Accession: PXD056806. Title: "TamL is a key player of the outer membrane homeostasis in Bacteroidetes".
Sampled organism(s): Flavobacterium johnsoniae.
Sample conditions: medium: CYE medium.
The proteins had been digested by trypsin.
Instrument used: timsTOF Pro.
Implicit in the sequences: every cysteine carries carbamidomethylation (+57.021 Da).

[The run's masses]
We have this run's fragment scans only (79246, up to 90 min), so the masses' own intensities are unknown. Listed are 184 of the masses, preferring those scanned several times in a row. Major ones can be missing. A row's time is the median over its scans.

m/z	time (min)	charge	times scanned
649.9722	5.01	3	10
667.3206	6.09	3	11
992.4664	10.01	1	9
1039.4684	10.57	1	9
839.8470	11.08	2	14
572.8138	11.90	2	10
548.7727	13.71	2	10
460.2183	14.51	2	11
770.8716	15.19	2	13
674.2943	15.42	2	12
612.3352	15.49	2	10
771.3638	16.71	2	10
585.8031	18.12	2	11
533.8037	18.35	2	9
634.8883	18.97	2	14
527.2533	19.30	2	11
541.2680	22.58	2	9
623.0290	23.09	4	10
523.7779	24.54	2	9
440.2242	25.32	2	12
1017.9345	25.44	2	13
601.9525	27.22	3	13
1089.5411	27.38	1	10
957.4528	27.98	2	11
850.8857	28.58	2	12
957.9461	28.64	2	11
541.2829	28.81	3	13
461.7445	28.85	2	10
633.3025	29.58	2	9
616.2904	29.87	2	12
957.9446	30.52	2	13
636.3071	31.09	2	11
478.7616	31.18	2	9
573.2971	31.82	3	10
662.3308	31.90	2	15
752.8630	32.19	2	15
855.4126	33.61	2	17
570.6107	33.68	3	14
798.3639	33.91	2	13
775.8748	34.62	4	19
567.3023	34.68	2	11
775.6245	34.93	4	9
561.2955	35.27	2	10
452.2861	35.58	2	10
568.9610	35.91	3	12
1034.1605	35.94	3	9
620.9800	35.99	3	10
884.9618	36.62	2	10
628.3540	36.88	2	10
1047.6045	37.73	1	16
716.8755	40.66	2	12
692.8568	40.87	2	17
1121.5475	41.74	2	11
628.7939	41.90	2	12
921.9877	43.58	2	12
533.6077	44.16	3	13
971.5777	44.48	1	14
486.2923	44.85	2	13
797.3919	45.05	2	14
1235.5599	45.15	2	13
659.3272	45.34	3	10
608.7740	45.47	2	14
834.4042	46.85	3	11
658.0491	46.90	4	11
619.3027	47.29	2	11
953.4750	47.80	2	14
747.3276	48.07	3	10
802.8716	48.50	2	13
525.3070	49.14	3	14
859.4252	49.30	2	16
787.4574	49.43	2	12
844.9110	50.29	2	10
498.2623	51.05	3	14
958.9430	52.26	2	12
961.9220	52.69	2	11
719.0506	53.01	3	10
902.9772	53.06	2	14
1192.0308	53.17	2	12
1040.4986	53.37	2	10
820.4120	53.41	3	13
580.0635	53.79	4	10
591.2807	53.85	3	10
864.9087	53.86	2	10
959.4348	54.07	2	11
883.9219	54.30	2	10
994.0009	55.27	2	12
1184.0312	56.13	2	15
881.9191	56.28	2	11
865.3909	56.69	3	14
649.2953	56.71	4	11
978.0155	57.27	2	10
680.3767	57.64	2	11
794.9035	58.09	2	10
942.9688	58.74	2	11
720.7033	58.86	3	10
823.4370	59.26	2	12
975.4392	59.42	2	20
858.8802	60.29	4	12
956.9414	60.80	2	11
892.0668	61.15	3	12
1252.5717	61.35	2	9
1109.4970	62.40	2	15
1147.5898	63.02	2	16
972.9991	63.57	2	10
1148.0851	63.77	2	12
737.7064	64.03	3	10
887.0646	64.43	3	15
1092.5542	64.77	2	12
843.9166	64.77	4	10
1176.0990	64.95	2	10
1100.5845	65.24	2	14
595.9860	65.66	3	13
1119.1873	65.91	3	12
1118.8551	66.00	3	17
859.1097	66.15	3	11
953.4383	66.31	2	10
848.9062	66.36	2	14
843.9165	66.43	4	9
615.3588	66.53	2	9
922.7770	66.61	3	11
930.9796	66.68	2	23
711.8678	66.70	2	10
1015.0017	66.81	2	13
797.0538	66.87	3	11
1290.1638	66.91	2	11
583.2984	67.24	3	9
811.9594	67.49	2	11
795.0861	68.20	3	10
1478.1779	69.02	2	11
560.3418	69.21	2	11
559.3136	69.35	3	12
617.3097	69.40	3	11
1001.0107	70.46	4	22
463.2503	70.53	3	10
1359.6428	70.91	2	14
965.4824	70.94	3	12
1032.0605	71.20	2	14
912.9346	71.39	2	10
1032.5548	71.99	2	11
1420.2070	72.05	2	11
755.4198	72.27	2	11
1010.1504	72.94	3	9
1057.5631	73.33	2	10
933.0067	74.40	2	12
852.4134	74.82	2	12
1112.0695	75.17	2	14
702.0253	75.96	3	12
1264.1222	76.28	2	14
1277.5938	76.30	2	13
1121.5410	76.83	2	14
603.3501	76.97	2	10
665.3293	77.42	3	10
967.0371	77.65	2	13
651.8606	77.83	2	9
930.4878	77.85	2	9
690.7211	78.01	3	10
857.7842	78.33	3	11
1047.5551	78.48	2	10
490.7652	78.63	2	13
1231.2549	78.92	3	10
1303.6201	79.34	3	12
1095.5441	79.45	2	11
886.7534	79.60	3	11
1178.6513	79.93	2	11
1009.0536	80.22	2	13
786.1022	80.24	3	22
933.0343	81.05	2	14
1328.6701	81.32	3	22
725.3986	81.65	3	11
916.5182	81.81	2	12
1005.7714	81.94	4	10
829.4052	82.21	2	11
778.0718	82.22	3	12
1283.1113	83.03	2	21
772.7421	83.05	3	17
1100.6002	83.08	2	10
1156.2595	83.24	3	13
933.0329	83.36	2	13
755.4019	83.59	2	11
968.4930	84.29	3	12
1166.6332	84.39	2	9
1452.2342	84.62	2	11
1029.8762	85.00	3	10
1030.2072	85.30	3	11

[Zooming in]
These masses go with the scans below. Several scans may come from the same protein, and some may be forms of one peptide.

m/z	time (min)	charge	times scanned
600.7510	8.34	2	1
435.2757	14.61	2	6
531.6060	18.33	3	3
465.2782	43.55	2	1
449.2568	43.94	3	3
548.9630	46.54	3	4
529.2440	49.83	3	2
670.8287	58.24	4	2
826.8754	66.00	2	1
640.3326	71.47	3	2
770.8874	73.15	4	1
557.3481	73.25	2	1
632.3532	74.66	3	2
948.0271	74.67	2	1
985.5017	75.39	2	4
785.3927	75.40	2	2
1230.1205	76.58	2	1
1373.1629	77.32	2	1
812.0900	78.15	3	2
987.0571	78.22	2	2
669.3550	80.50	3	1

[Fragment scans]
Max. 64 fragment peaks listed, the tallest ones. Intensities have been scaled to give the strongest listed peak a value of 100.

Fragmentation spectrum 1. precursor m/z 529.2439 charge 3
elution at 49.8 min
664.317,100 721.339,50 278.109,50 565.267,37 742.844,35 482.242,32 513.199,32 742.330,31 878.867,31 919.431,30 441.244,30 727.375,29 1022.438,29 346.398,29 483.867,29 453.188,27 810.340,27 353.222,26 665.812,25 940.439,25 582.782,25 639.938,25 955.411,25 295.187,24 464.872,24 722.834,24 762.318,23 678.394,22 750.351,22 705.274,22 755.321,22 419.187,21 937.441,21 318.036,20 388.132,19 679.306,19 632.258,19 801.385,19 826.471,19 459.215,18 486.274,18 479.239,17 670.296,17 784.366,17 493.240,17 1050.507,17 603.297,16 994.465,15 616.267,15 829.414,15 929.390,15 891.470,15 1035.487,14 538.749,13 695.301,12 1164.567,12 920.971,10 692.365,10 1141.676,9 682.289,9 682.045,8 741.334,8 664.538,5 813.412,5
Match: SGNYNIHNNMFFK
Posterior probability: 0.99
Protein: PD-(D/E)XK nuclease superfamily protein (Fjoh_3587, A5FDX0)
Fragment annotation:
441.244	y_3
582.782	y_9++
632.258	b_6-NH3
664.317	y_10++
721.339	y_11++
741.334	y_12-NH3++
937.441	y_7
1050.507	y_8
1164.567	y_9

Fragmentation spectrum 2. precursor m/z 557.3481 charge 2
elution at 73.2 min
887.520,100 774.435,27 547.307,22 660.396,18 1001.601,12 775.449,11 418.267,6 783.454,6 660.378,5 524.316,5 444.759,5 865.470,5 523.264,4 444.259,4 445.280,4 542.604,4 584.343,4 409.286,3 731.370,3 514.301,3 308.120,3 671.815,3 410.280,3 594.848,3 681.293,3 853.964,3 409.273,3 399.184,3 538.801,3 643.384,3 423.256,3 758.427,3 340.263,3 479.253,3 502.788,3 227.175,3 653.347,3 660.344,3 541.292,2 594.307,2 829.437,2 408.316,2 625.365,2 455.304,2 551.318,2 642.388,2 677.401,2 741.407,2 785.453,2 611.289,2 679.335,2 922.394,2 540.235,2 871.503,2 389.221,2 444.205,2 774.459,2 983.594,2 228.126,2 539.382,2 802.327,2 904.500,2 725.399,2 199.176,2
Match: LILNIESLAK
Posterior probability: 0.99
Protein: Pimeloyl-ACP methyl ester carboxylesterase (SAMN05444388_10383, A0A1M7DX26)
Fragment annotation:
227.175	b_2
340.263	b_3
418.267	y_4
444.205	int NIES
444.259	y_8++
547.307	y_5
642.388	y_6-H2O
660.396	y_6
774.435	y_7
783.454	b_7
887.520	y_8
983.594	y_9-NH3

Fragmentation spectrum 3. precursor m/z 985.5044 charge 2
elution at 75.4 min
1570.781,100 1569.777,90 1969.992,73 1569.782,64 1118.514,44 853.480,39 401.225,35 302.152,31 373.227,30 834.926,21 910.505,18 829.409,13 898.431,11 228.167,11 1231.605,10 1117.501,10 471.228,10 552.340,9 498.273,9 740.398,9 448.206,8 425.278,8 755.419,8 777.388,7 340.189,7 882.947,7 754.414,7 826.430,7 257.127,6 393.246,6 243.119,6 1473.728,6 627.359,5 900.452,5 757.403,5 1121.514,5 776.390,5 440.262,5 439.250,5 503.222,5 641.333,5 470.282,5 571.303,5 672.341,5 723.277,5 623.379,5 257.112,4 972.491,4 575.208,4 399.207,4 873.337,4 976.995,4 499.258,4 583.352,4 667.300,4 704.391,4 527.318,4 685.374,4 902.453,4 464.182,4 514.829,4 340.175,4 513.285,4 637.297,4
Match: VAMVPIEIGGSSGTDYFVK
Posterior probability: 0.99
Protein: Efflux transporter, RND family, MFP subunit (Fjoh_3228, A5FEW7)
Fragment annotation:
302.152	b_3
340.189	int PIE
373.227	a_4
393.246	y_3
399.207	int AMVP
401.225	b_4
470.282	a_5
498.273	b_5
740.398	b_7
776.390	y_15-H2O++
826.430	y_16-NH3++
829.409	y_7
834.926	y_16++
853.480	b_8
898.431	y_8-H2O
900.452	y_17++
910.505	b_9
976.995	prec-NH3++
1117.501	y_11
1569.782	y_15
1570.781	y_15 M+1
1969.992	prec

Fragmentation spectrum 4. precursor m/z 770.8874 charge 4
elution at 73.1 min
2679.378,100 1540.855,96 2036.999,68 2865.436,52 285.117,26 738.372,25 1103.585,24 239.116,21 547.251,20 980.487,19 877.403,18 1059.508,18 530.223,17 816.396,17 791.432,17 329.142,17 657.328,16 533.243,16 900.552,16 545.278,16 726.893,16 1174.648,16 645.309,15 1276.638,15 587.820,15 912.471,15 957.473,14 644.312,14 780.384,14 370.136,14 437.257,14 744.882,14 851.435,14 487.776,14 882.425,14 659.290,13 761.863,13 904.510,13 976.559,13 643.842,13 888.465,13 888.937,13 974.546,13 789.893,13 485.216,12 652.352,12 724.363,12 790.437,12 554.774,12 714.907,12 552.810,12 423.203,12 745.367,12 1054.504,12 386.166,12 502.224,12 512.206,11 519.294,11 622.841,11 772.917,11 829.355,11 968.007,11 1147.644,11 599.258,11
Match: SGADAGAFAAPKPEVDFFQAEAITGEVEKK
Posterior probability: 0.90
Protein: Efflux transporter, RND family, MFP subunit (Fjoh_3228, A5FEW7)
Fragment annotation:
423.203	int FFQ
487.776	y_9++
502.224	a_7
512.206	b_7-H2O
530.223	b_7
587.820	y_11++
659.290	b_8-H2O
790.437	y_7
816.396	b_17++
974.546	y_9
1103.585	y_10
1174.648	y_11
2036.999	y_18
2679.378	y_25
2865.436	y_27

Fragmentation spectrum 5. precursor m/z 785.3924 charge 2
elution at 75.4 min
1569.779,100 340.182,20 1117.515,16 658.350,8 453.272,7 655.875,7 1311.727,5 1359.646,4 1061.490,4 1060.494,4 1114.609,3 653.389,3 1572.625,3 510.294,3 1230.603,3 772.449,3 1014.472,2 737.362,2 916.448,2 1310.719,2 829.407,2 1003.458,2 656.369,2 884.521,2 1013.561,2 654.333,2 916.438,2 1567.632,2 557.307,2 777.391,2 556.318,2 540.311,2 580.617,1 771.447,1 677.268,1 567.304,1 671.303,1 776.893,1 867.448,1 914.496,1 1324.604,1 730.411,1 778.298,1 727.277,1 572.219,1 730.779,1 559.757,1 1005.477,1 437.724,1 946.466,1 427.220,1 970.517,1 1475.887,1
Against scan 3, this peptide measures about 400.22 Da lighter. Shared peaks include scan 3's y_7 and y_11. Moved by the same mass: that scan's b_7 to 340.182 (b_3 here), b_9 to 510.294 (b_5 here).
Match: PIEIGGSSGTDYFVK
Posterior probability: 0.99
Protein: Efflux transporter, RND family, MFP subunit (Fjoh_3228, A5FEW7)
Fragment annotation:
340.182	b_3
453.272	b_4
510.294	b_5
556.318	y_4
567.304	b_6
654.333	b_7
776.893	prec-NH3++
777.391	prec-NH3++ M+1
829.407	y_7
916.438	y_8
1003.458	y_9
1014.472	b_11
1060.494	y_10
1061.490	y_10 M+1
1117.515	y_11
1230.603	y_12
1324.604	b_13
1359.646	y_13
1569.779	prec

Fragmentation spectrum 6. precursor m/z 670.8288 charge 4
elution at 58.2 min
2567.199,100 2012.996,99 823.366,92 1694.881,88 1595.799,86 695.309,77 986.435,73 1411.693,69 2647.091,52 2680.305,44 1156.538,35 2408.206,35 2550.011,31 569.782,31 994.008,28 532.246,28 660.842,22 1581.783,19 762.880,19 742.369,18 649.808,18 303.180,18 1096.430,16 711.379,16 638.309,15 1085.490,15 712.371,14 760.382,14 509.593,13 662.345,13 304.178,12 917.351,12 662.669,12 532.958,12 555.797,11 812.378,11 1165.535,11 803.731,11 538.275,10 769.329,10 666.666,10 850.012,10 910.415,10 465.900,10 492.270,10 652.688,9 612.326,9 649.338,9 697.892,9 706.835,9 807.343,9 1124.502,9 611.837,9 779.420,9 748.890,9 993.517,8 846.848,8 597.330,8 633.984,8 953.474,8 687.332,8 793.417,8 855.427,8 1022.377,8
Match: ICEAFRPVTAEHIAVYGAYNDQR
Posterior probability: 0.90
Protein: Glutamine synthetase (SAMN05444388_10591, A0A1M7BU56)
Fragment annotation:
303.180	y_2
304.178	int FR
532.246	y_4
662.669	b_18+++
695.309	y_5
762.880	b_13++
823.366	y_7
986.435	y_8
993.517	b_18++
1085.490	y_9
1156.538	y_10
1411.693	b_12
1595.799	b_14
1694.881	b_15
2567.199	y_22
2680.305	prec

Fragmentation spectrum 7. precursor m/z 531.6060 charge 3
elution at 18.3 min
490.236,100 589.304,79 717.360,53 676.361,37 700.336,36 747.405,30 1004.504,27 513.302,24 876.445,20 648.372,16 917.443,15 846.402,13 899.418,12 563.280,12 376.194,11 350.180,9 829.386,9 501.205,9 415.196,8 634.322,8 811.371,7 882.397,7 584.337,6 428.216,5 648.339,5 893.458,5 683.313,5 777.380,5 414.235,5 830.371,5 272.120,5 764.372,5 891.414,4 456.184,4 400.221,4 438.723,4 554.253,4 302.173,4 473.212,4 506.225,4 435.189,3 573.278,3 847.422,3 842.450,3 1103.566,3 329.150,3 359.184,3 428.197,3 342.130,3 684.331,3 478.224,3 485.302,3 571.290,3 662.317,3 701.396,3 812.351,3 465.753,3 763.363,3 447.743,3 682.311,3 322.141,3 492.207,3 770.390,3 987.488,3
Match: IKGDVYAEQVNNSR
Posterior probability: 0.99
Protein: Efflux transporter, RND family, MFP subunit (Fjoh_3228, A5FEW7)
Fragment annotation:
350.180	y_6-H2O++
359.184	y_6++
376.194	y_3
400.221	int KGDV
414.235	b_4
415.196	y_7-NH3++
428.216	int AEQV
435.189	int GDVY
438.723	b_8++
473.212	y_4-NH3
490.236	y_4
492.207	int YAEQ
513.302	b_5
571.290	y_5-H2O
589.304	y_5
648.372	a_6
676.361	b_6
700.336	y_6-NH3
717.360	y_6
747.405	b_7
829.386	y_7-NH3
846.402	y_7
876.445	b_8
899.418	y_8-H2O
917.443	y_8
987.488	b_9-NH3
1004.504	b_9
1103.566	b_10

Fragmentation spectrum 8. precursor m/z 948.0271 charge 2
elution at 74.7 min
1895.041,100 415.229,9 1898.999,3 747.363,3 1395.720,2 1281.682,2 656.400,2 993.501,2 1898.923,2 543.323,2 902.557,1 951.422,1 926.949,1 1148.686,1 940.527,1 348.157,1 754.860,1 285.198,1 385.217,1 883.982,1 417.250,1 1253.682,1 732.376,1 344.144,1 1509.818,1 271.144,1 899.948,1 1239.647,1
Match: DIQDKFFVFVLKPGNK
Posterior probability: 0.90
Protein: Efflux transporter, RND family, MFP subunit (Fjoh_3228, A5FEW7)
Fragment annotation:
415.229	y_4
543.323	y_5
656.400	y_6
747.363	b_6
902.557	y_8
993.501	b_8
1148.686	y_10
1239.647	b_10
1895.041	prec

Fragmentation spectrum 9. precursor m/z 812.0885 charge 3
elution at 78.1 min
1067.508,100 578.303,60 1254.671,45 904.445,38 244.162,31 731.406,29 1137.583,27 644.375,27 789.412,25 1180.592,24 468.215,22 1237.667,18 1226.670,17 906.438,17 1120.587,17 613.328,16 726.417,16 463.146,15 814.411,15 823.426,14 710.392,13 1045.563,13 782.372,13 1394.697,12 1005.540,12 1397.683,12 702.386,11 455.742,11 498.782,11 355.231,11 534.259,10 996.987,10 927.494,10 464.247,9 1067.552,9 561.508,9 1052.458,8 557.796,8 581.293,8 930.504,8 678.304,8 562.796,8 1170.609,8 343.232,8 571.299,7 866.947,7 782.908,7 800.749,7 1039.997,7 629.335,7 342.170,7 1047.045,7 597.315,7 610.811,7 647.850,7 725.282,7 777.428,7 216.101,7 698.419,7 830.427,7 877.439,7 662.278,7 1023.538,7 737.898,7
Match: QGDKIALNSIDVLYDSMEVVPK
Posterior probability: 0.99
Protein: Efflux transporter, RND family, MFP subunit (Fjoh_3228, A5FEW7)
Fragment annotation:
244.162	y_2
343.232	y_3
455.742	b_9-NH3++
464.247	b_9++
534.259	y_9++
578.303	b_11++
613.328	b_6
698.419	a_7
702.386	y_6
726.417	b_7
789.412	y_7
814.411	b_15-H2O++
823.426	b_15++
866.947	b_16++
904.445	y_8
927.494	b_9
996.987	b_18++
1023.538	b_10-NH3
1067.508	y_9
1137.583	b_11-H2O
1180.592	y_10
1226.670	a_12
1237.667	b_12-NH3
1254.671	b_12
1394.697	y_12

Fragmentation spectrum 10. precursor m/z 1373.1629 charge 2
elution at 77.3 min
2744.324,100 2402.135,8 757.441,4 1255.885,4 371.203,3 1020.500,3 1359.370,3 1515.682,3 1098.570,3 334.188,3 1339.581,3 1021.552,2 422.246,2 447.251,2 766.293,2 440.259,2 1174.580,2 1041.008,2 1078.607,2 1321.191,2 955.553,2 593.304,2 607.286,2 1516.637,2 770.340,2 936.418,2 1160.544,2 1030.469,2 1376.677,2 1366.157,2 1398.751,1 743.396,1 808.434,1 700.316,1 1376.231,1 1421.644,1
Match: TQLPLGFPVGGYPAPQGMYYCSVGGK selected as M+1
Posterior probability: 0.60
Other contenders: something unlisted (prob. 0.40)
Protein: Glutamine synthetase (SAMN05444388_10591, A0A1M7BU56), if the peptide is right
Fragment annotation:
422.246	b_4-H2O
440.259	b_4
447.251	y_5
607.286	y_6
700.316	y_13-H2O++
770.340	y_7
1398.751	b_14
2402.135	y_23
2744.324	prec

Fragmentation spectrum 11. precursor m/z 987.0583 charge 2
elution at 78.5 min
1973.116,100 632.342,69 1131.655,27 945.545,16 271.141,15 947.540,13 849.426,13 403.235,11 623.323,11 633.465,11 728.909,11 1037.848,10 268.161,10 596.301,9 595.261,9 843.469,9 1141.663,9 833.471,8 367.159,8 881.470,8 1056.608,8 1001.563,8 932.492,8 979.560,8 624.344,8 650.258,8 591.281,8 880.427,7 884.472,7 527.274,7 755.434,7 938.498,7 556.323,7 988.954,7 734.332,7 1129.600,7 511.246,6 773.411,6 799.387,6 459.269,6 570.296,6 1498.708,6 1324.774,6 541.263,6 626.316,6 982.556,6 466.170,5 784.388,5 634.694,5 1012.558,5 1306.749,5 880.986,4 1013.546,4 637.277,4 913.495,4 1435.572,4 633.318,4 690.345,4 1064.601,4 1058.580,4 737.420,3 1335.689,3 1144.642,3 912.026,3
Match: VILNN(deam)SLSSVITVPMASVK
Posterior probability: 0.40
Other contenders: VILN(deam)NSLSSVITVPMASVK (prob. 0.35); something unlisted (prob. 0.25)
Too few site-determining ions to place the modification firmly.
Protein: Efflux transporter, RND family, MFP subunit (Fjoh_3228, A5FEW7), if the peptide is right
Fragment annotation, taking the likeliest candidate:
624.344	b_6-H2O
632.342	y_6
737.420	b_7-H2O
755.434	b_7
880.986	y_17++
945.545	y_9
1131.655	y_11
1141.663	b_11
1973.116	prec

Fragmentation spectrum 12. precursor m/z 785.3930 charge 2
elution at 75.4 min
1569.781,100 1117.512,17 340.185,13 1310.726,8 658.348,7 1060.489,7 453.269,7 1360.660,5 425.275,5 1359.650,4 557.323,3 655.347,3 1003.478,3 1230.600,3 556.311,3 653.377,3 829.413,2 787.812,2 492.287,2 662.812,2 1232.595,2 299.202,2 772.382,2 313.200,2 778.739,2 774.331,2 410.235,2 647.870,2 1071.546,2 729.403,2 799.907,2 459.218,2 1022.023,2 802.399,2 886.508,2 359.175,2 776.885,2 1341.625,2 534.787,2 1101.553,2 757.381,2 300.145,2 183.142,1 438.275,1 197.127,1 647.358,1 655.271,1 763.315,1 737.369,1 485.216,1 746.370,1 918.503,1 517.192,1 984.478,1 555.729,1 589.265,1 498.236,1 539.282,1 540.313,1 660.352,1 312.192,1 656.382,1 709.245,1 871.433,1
The same precursor as scan 5 and at about the same time. Recurring here: that scan's b_4, y_4, y_7, y_9, y_10, y_11, y_12 and y_13.
Match: PIEIGGSSGTDYFVK
Posterior probability: 0.99
Protein: Efflux transporter, RND family, MFP subunit (Fjoh_3228, A5FEW7)
Fragment annotation:
312.192	a_3
340.185	b_3
425.275	a_4
453.269	b_4
492.287	b_5-H2O
539.282	y_4-NH3
556.311	y_4
772.382	y_6
776.885	prec-NH3++
829.413	y_7
1003.478	y_9
1060.489	y_10
1117.512	y_11
1230.600	y_12
1341.625	y_13-H2O
1359.650	y_13
1360.660	y_13 M+1
1569.781	prec

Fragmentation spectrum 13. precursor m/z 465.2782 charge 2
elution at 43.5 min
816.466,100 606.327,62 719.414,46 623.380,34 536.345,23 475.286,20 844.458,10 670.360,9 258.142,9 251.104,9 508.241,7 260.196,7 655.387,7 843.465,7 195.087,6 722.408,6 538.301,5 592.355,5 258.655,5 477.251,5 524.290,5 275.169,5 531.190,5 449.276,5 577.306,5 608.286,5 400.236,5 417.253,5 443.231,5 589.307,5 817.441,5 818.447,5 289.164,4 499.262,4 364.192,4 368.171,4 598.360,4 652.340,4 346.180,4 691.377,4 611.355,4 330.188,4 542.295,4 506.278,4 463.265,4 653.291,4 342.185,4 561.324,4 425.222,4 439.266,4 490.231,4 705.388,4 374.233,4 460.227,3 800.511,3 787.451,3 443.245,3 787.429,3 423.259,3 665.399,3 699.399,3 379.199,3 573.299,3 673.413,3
Match: IPLMTVQK
Posterior probability: 0.99
Protein: Glutamine synthetase (SAMN05444388_10591, A0A1M7BU56)
Fragment annotation:
258.142	y_2-NH3
275.169	y_2
342.185	int PLM
346.180	int LMT
374.233	y_3
443.231	int PLMT
475.286	y_4
538.301	b_5-H2O
589.307	y_5-NH3
606.327	y_5
655.387	b_6
670.360	int PLMTVQ
719.414	y_6
816.466	y_7
Another precursor seems to contribute: SGYSLYIK/2 at m/z 465.75, with y_2 260.196, y_3 423.259, b_5 508.241, y_4 536.345, y_5 623.380, y_7 843.465

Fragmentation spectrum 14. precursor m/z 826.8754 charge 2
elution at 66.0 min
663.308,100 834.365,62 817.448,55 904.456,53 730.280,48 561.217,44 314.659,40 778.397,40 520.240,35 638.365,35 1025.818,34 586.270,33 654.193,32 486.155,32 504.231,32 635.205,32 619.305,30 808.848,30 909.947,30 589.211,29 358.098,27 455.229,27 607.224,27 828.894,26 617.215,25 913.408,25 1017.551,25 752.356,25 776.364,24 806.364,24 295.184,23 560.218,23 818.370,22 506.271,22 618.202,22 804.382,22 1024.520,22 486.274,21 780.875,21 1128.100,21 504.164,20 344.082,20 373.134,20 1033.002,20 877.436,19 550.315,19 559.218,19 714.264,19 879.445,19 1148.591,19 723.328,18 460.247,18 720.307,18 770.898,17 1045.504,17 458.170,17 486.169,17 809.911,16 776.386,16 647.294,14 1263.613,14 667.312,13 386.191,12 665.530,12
Match: unidentified

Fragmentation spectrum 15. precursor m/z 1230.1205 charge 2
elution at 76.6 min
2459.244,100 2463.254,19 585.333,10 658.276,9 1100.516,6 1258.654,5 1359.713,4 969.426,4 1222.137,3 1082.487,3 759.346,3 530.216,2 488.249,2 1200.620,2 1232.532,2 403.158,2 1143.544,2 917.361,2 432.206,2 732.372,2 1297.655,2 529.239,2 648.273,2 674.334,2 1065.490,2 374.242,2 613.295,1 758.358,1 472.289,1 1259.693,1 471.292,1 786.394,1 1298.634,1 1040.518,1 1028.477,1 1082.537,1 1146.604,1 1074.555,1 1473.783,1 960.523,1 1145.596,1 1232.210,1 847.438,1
Match: GADASGAQVETITIADLNFNPNLK
Posterior probability: 0.90
Protein: Putative NADPH-quinone reductase (Modulator of drug activity B) (SAMN05444388_1021, A0A1M5IAZ4)
Fragment annotation:
374.242	y_3
471.292	y_4
530.216	b_7
585.333	y_5
658.276	b_8
969.426	b_11-H2O
1074.555	y_9
1100.516	b_12
1145.596	y_10
1146.604	y_10 M+1
1258.654	y_11
1359.713	y_12
2459.244	prec

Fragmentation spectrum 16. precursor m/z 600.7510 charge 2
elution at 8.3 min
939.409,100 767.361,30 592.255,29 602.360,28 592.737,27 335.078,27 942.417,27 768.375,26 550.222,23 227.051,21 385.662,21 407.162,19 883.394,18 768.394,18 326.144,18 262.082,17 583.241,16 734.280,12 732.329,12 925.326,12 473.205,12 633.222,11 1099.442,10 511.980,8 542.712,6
Match: TCGDQATYER
Posterior probability: 0.99
Protein: Glutamine synthetase (SAMN05444388_10591, A0A1M7BU56)
Fragment annotation:
262.082	b_2
550.222	y_9++
633.222	b_6
734.280	b_7
767.361	y_6
939.409	y_8
1099.442	y_9

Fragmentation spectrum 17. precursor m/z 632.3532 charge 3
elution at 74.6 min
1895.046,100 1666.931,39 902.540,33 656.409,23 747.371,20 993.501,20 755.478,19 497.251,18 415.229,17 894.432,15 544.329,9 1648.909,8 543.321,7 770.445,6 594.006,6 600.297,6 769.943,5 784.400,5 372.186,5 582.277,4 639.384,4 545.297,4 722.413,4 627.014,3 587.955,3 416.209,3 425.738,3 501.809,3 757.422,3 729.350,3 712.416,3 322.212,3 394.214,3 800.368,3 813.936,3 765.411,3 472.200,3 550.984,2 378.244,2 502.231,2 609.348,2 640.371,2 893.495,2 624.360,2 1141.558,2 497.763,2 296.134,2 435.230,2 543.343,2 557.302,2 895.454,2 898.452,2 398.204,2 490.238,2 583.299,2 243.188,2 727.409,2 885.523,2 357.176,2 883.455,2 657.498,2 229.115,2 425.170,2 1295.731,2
The same neutral mass as scan 8, at another charge and at about the same time. The peaks in common include scan 8's b_6, b_8, y_4, y_5, y_6 and y_8.
Match: DIQDKFFVFVLKPGNK
Posterior probability: 0.99
Protein: Efflux transporter, RND family, MFP subunit (Fjoh_3228, A5FEW7)
Fragment annotation:
229.115	b_2
357.176	b_3
372.186	int QDK
378.244	y_7++
394.214	int FFV
398.204	y_4-NH3
415.229	y_4
472.200	b_4
497.251	b_8++
543.321	y_5
582.277	b_5-H2O
594.006	y_15+++
600.297	b_5
639.384	y_6-NH3
656.409	y_6
712.416	y_12++
729.350	b_6-H2O
747.371	b_6
755.478	y_7
769.943	y_13++
770.445	y_13++ M+1
885.523	y_8-NH3
894.432	b_7
902.540	y_8
993.501	b_8
1295.731	y_11
1648.909	y_14-H2O
1666.931	y_14
1895.046	prec

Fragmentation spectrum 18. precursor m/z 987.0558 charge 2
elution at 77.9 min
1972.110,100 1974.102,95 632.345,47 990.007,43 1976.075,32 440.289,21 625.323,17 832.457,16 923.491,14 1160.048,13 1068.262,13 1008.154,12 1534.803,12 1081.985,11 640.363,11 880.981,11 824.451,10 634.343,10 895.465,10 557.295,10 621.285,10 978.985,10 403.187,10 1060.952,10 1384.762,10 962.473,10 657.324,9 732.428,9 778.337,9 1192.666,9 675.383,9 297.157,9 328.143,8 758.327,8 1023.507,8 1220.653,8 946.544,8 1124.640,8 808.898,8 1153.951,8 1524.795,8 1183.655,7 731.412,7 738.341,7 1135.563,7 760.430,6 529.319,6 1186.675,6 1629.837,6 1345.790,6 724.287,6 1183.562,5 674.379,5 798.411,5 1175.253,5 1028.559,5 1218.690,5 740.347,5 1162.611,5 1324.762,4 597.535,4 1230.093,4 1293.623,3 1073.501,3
Match: VILNN(deam)SLSSVITVPMASVK
Posterior probability: 0.70
Other contenders: VILN(deam)NSLSSVITVPMASVK (prob. 0.10); something unlisted (prob. 0.20)
Too few site-determining ions to place the modification firmly.
Protein: Efflux transporter, RND family, MFP subunit (Fjoh_3228, A5FEW7), if the peptide is right
Fragment annotation, taking the likeliest candidate:
440.289	b_4
625.323	b_6-NH3
632.345	y_6
731.412	y_7
824.451	y_16++
832.457	y_8
880.981	y_17++
1028.559	b_10
1124.640	b_11-NH3
1218.690	y_12
1324.762	b_13-NH3
1629.837	y_16-H2O

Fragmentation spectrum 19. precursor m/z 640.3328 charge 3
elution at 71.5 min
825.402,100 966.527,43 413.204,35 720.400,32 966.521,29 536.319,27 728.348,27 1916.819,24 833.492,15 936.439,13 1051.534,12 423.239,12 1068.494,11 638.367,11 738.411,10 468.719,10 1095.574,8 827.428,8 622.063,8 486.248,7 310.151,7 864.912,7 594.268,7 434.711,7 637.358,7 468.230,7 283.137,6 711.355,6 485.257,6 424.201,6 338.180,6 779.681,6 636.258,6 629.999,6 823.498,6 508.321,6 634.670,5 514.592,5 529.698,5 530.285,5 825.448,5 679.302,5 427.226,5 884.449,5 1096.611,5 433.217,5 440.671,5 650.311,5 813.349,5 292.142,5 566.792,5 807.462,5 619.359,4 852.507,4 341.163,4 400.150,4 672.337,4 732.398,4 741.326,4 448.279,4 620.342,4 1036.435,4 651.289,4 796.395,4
Match: TAHIITTLDQPGWFYR
Posterior probability: 0.99
Protein: Putative NADPH-quinone reductase (Modulator of drug activity B) (SAMN05444388_1021, A0A1M5IAZ4)
Fragment annotation:
283.137	int QPG
292.142	b_3-H2O
310.151	b_3
338.180	y_2
341.163	int PGW
413.204	y_6++
423.239	b_4
468.230	y_3-NH3
468.719	y_7-NH3++
485.257	y_3
508.321	a_5
536.319	b_5
619.359	b_6-H2O
637.358	b_6
651.289	int PGWFY
720.400	b_7-H2O
728.348	y_5
738.411	b_7
825.402	y_6
833.492	b_8-H2O
936.439	y_7-NH3
966.527	b_9
1068.494	y_8

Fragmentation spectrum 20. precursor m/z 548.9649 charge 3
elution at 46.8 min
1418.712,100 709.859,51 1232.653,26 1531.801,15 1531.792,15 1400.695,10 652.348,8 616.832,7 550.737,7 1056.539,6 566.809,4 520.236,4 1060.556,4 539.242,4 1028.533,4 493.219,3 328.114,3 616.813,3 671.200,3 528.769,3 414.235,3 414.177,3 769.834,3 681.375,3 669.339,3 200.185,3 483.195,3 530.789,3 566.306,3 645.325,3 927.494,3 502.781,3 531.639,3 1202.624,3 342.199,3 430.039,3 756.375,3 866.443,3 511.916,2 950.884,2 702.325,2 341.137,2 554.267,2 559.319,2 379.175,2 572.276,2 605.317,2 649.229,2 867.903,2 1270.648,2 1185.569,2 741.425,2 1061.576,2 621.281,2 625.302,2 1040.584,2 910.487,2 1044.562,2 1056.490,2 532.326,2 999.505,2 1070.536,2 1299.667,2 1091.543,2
Match: IIDATAGRLELEESK
Posterior probability: 0.99
Protein: Beta-ketoacyl-[acyl-carrier-protein] synthase III (fabH, A0A1M5TIL7)
Fragment annotation:
342.199	b_3
530.789	y_9++
566.306	y_10++
605.317	y_5
616.832	y_11++
652.348	y_12++
709.859	y_13++
1040.584	b_10
1060.556	y_9
1232.653	y_11
1400.695	y_13-H2O
1418.712	y_13
1531.792	y_14

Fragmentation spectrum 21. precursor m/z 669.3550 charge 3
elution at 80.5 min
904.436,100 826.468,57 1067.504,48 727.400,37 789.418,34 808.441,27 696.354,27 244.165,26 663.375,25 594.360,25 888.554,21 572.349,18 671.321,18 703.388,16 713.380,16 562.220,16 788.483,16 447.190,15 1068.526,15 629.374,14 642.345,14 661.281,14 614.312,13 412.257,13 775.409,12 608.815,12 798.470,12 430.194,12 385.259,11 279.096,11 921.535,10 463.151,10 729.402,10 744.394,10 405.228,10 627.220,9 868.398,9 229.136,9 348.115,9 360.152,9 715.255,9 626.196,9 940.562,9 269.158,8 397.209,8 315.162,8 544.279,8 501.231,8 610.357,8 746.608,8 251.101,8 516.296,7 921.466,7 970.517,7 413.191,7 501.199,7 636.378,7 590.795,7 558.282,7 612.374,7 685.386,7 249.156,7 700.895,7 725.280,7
Compared with scan 9, the neutral mass is about 428.20 Da lighter. Recurring here: scan 9's y_2, y_7, y_8 and y_9. Moved by the same mass: that scan's b_12 to 826.468 (b_8 here).
Match: IALNSIDVLYDSMEVVPK
Posterior probability: 0.90
Protein: Efflux transporter, RND family, MFP subunit (Fjoh_3228, A5FEW7)
Fragment annotation:
244.165	y_2
251.101	int YD-CO
279.096	int YD
412.257	b_4
430.194	int NSID
447.190	int SMEV
463.151	int DSME
590.795	y_10++
594.360	b_6-H2O
612.374	b_6
727.400	b_7
789.418	y_7
798.470	a_8
826.468	b_8
904.436	y_8
921.535	b_9-H2O
1067.504	y_9

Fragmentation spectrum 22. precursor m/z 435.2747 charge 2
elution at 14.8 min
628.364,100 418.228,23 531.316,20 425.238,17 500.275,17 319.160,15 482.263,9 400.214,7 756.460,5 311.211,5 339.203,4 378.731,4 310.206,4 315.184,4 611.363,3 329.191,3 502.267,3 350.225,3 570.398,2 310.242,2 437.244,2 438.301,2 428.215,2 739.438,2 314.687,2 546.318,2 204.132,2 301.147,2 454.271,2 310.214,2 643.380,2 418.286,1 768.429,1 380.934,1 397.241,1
Match: IKPLVDGK
Posterior probability: 0.99
Protein: Efflux transporter, RND family, MFP subunit (Fjoh_3228, A5FEW7)
Fragment annotation:
204.132	y_2
301.147	y_3-H2O
310.214	int PLV
314.687	y_6++
319.160	y_3
378.731	y_7++
400.214	y_4-H2O
418.228	y_4
425.238	int PLVD
482.263	int PLVDG
531.316	y_5
628.364	y_6
739.438	y_7-NH3
756.460	y_7

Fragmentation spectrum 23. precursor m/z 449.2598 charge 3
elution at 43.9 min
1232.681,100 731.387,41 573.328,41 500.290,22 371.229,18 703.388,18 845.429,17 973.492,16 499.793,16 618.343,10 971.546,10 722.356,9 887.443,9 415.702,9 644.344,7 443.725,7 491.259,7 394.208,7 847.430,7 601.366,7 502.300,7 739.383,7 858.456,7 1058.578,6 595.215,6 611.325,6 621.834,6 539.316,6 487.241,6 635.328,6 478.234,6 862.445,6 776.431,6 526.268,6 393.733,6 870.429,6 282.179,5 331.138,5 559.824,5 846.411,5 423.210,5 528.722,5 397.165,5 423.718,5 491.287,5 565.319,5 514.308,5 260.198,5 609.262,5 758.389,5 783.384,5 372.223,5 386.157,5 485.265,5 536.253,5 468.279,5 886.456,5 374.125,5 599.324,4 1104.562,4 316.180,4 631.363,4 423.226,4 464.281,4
Match: LSFGRPSVNQLK
Posterior probability: 0.90
Protein: Putative NADPH-quinone reductase (Modulator of drug activity B) (SAMN05444388_1021, A0A1M5IAZ4)
Fragment annotation:
260.198	y_2
371.229	y_3-NH3
499.793	y_9++
502.300	y_4
526.268	int PSVNQ
573.328	y_10++
601.366	y_5
1232.681	y_11

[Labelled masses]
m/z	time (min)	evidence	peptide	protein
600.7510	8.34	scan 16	TCGDQATYER	Glutamine synthetase (A0A1M7BU56)
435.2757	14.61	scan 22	IKPLVDGK	Efflux transporter, RND family, MFP subunit (A5FEW7)
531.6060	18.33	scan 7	IKGDVYAEQVNNSR	Efflux transporter, RND family, MFP subunit (A5FEW7)
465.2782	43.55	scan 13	IPLMTVQK	Glutamine synthetase (A0A1M7BU56)
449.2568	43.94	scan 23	LSFGRPSVNQLK	Putative NADPH-quinone reductase (Modulator of drug activity B) (A0A1M5IAZ4)
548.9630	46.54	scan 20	IIDATAGRLELEESK	fabH
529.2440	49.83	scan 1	SGNYNIHNNMFFK	PD-(D/E)XK nuclease superfamily protein (A5FDX0)
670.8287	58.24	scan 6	ICEAFRPVTAEHIAVYGAYNDQR	Glutamine synthetase (A0A1M7BU56)
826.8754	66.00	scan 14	unknown	-
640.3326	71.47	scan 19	TAHIITTLDQPGWFYR	Putative NADPH-quinone reductase (Modulator of drug activity B) (A0A1M5IAZ4)
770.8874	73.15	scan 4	SGADAGAFAAPKPEVDFFQAEAITGEVEKK	Efflux transporter, RND family, MFP subunit (A5FEW7)
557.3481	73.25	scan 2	LILNIESLAK	Pimeloyl-ACP methyl ester carboxylesterase (A0A1M7DX26)
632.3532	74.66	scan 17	DIQDKFFVFVLKPGNK	Efflux transporter, RND family, MFP subunit (A5FEW7)
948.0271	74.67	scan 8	DIQDKFFVFVLKPGNK	Efflux transporter, RND family, MFP subunit (A5FEW7)
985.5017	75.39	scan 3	VAMVPIEIGGSSGTDYFVK	Efflux transporter, RND family, MFP subunit (A5FEW7)
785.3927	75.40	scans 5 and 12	PIEIGGSSGTDYFVK	Efflux transporter, RND family, MFP subunit (A5FEW7)
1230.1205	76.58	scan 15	GADASGAQVETITIADLNFNPNLK	Putative NADPH-quinone reductase (Modulator of drug activity B) (A0A1M5IAZ4)
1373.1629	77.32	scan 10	TQLPLGFPVGGYPAPQGMYYCSVGGK selected as M+1 (uncertain)	Glutamine synthetase (A0A1M7BU56), if the peptide is right
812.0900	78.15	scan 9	QGDKIALNSIDVLYDSMEVVPK	Efflux transporter, RND family, MFP subunit (A5FEW7)
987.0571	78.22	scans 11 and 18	VILNN(deam)SLSSVITVPMASVK (uncertain)	Efflux transporter, RND family, MFP subunit (A5FEW7), if the peptide is right
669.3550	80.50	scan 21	IALNSIDVLYDSMEVVPK	Efflux transporter, RND family, MFP subunit (A5FEW7)

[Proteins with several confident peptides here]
- Scans 3, 4, 5, 7, 8, 9, 12, 17, 21 and 22: 8 peptides of Efflux transporter, RND family, MFP subunit (Fjoh_3228, A5FEW7). These scans cover residues 30-59, 100-113, 133-140, 310-344 and 349-370 of its 378 residues. Scans 11 and 18 may belong here too.
- Scans 6, 13 and 16: 3 peptides of Glutamine synthetase (SAMN05444388_10591, A0A1M7BU56). These scans cover residues 241-273 and 299-306 of its 338 residues. Scan 10 may belong here too.
- Scans 15, 19 and 23: 3 peptides of Putative NADPH-quinone reductase (Modulator of drug activity B) (SAMN05444388_1021, A0A1M5IAZ4). These scans cover residues 27-50 and 122-149 of its 198 residues.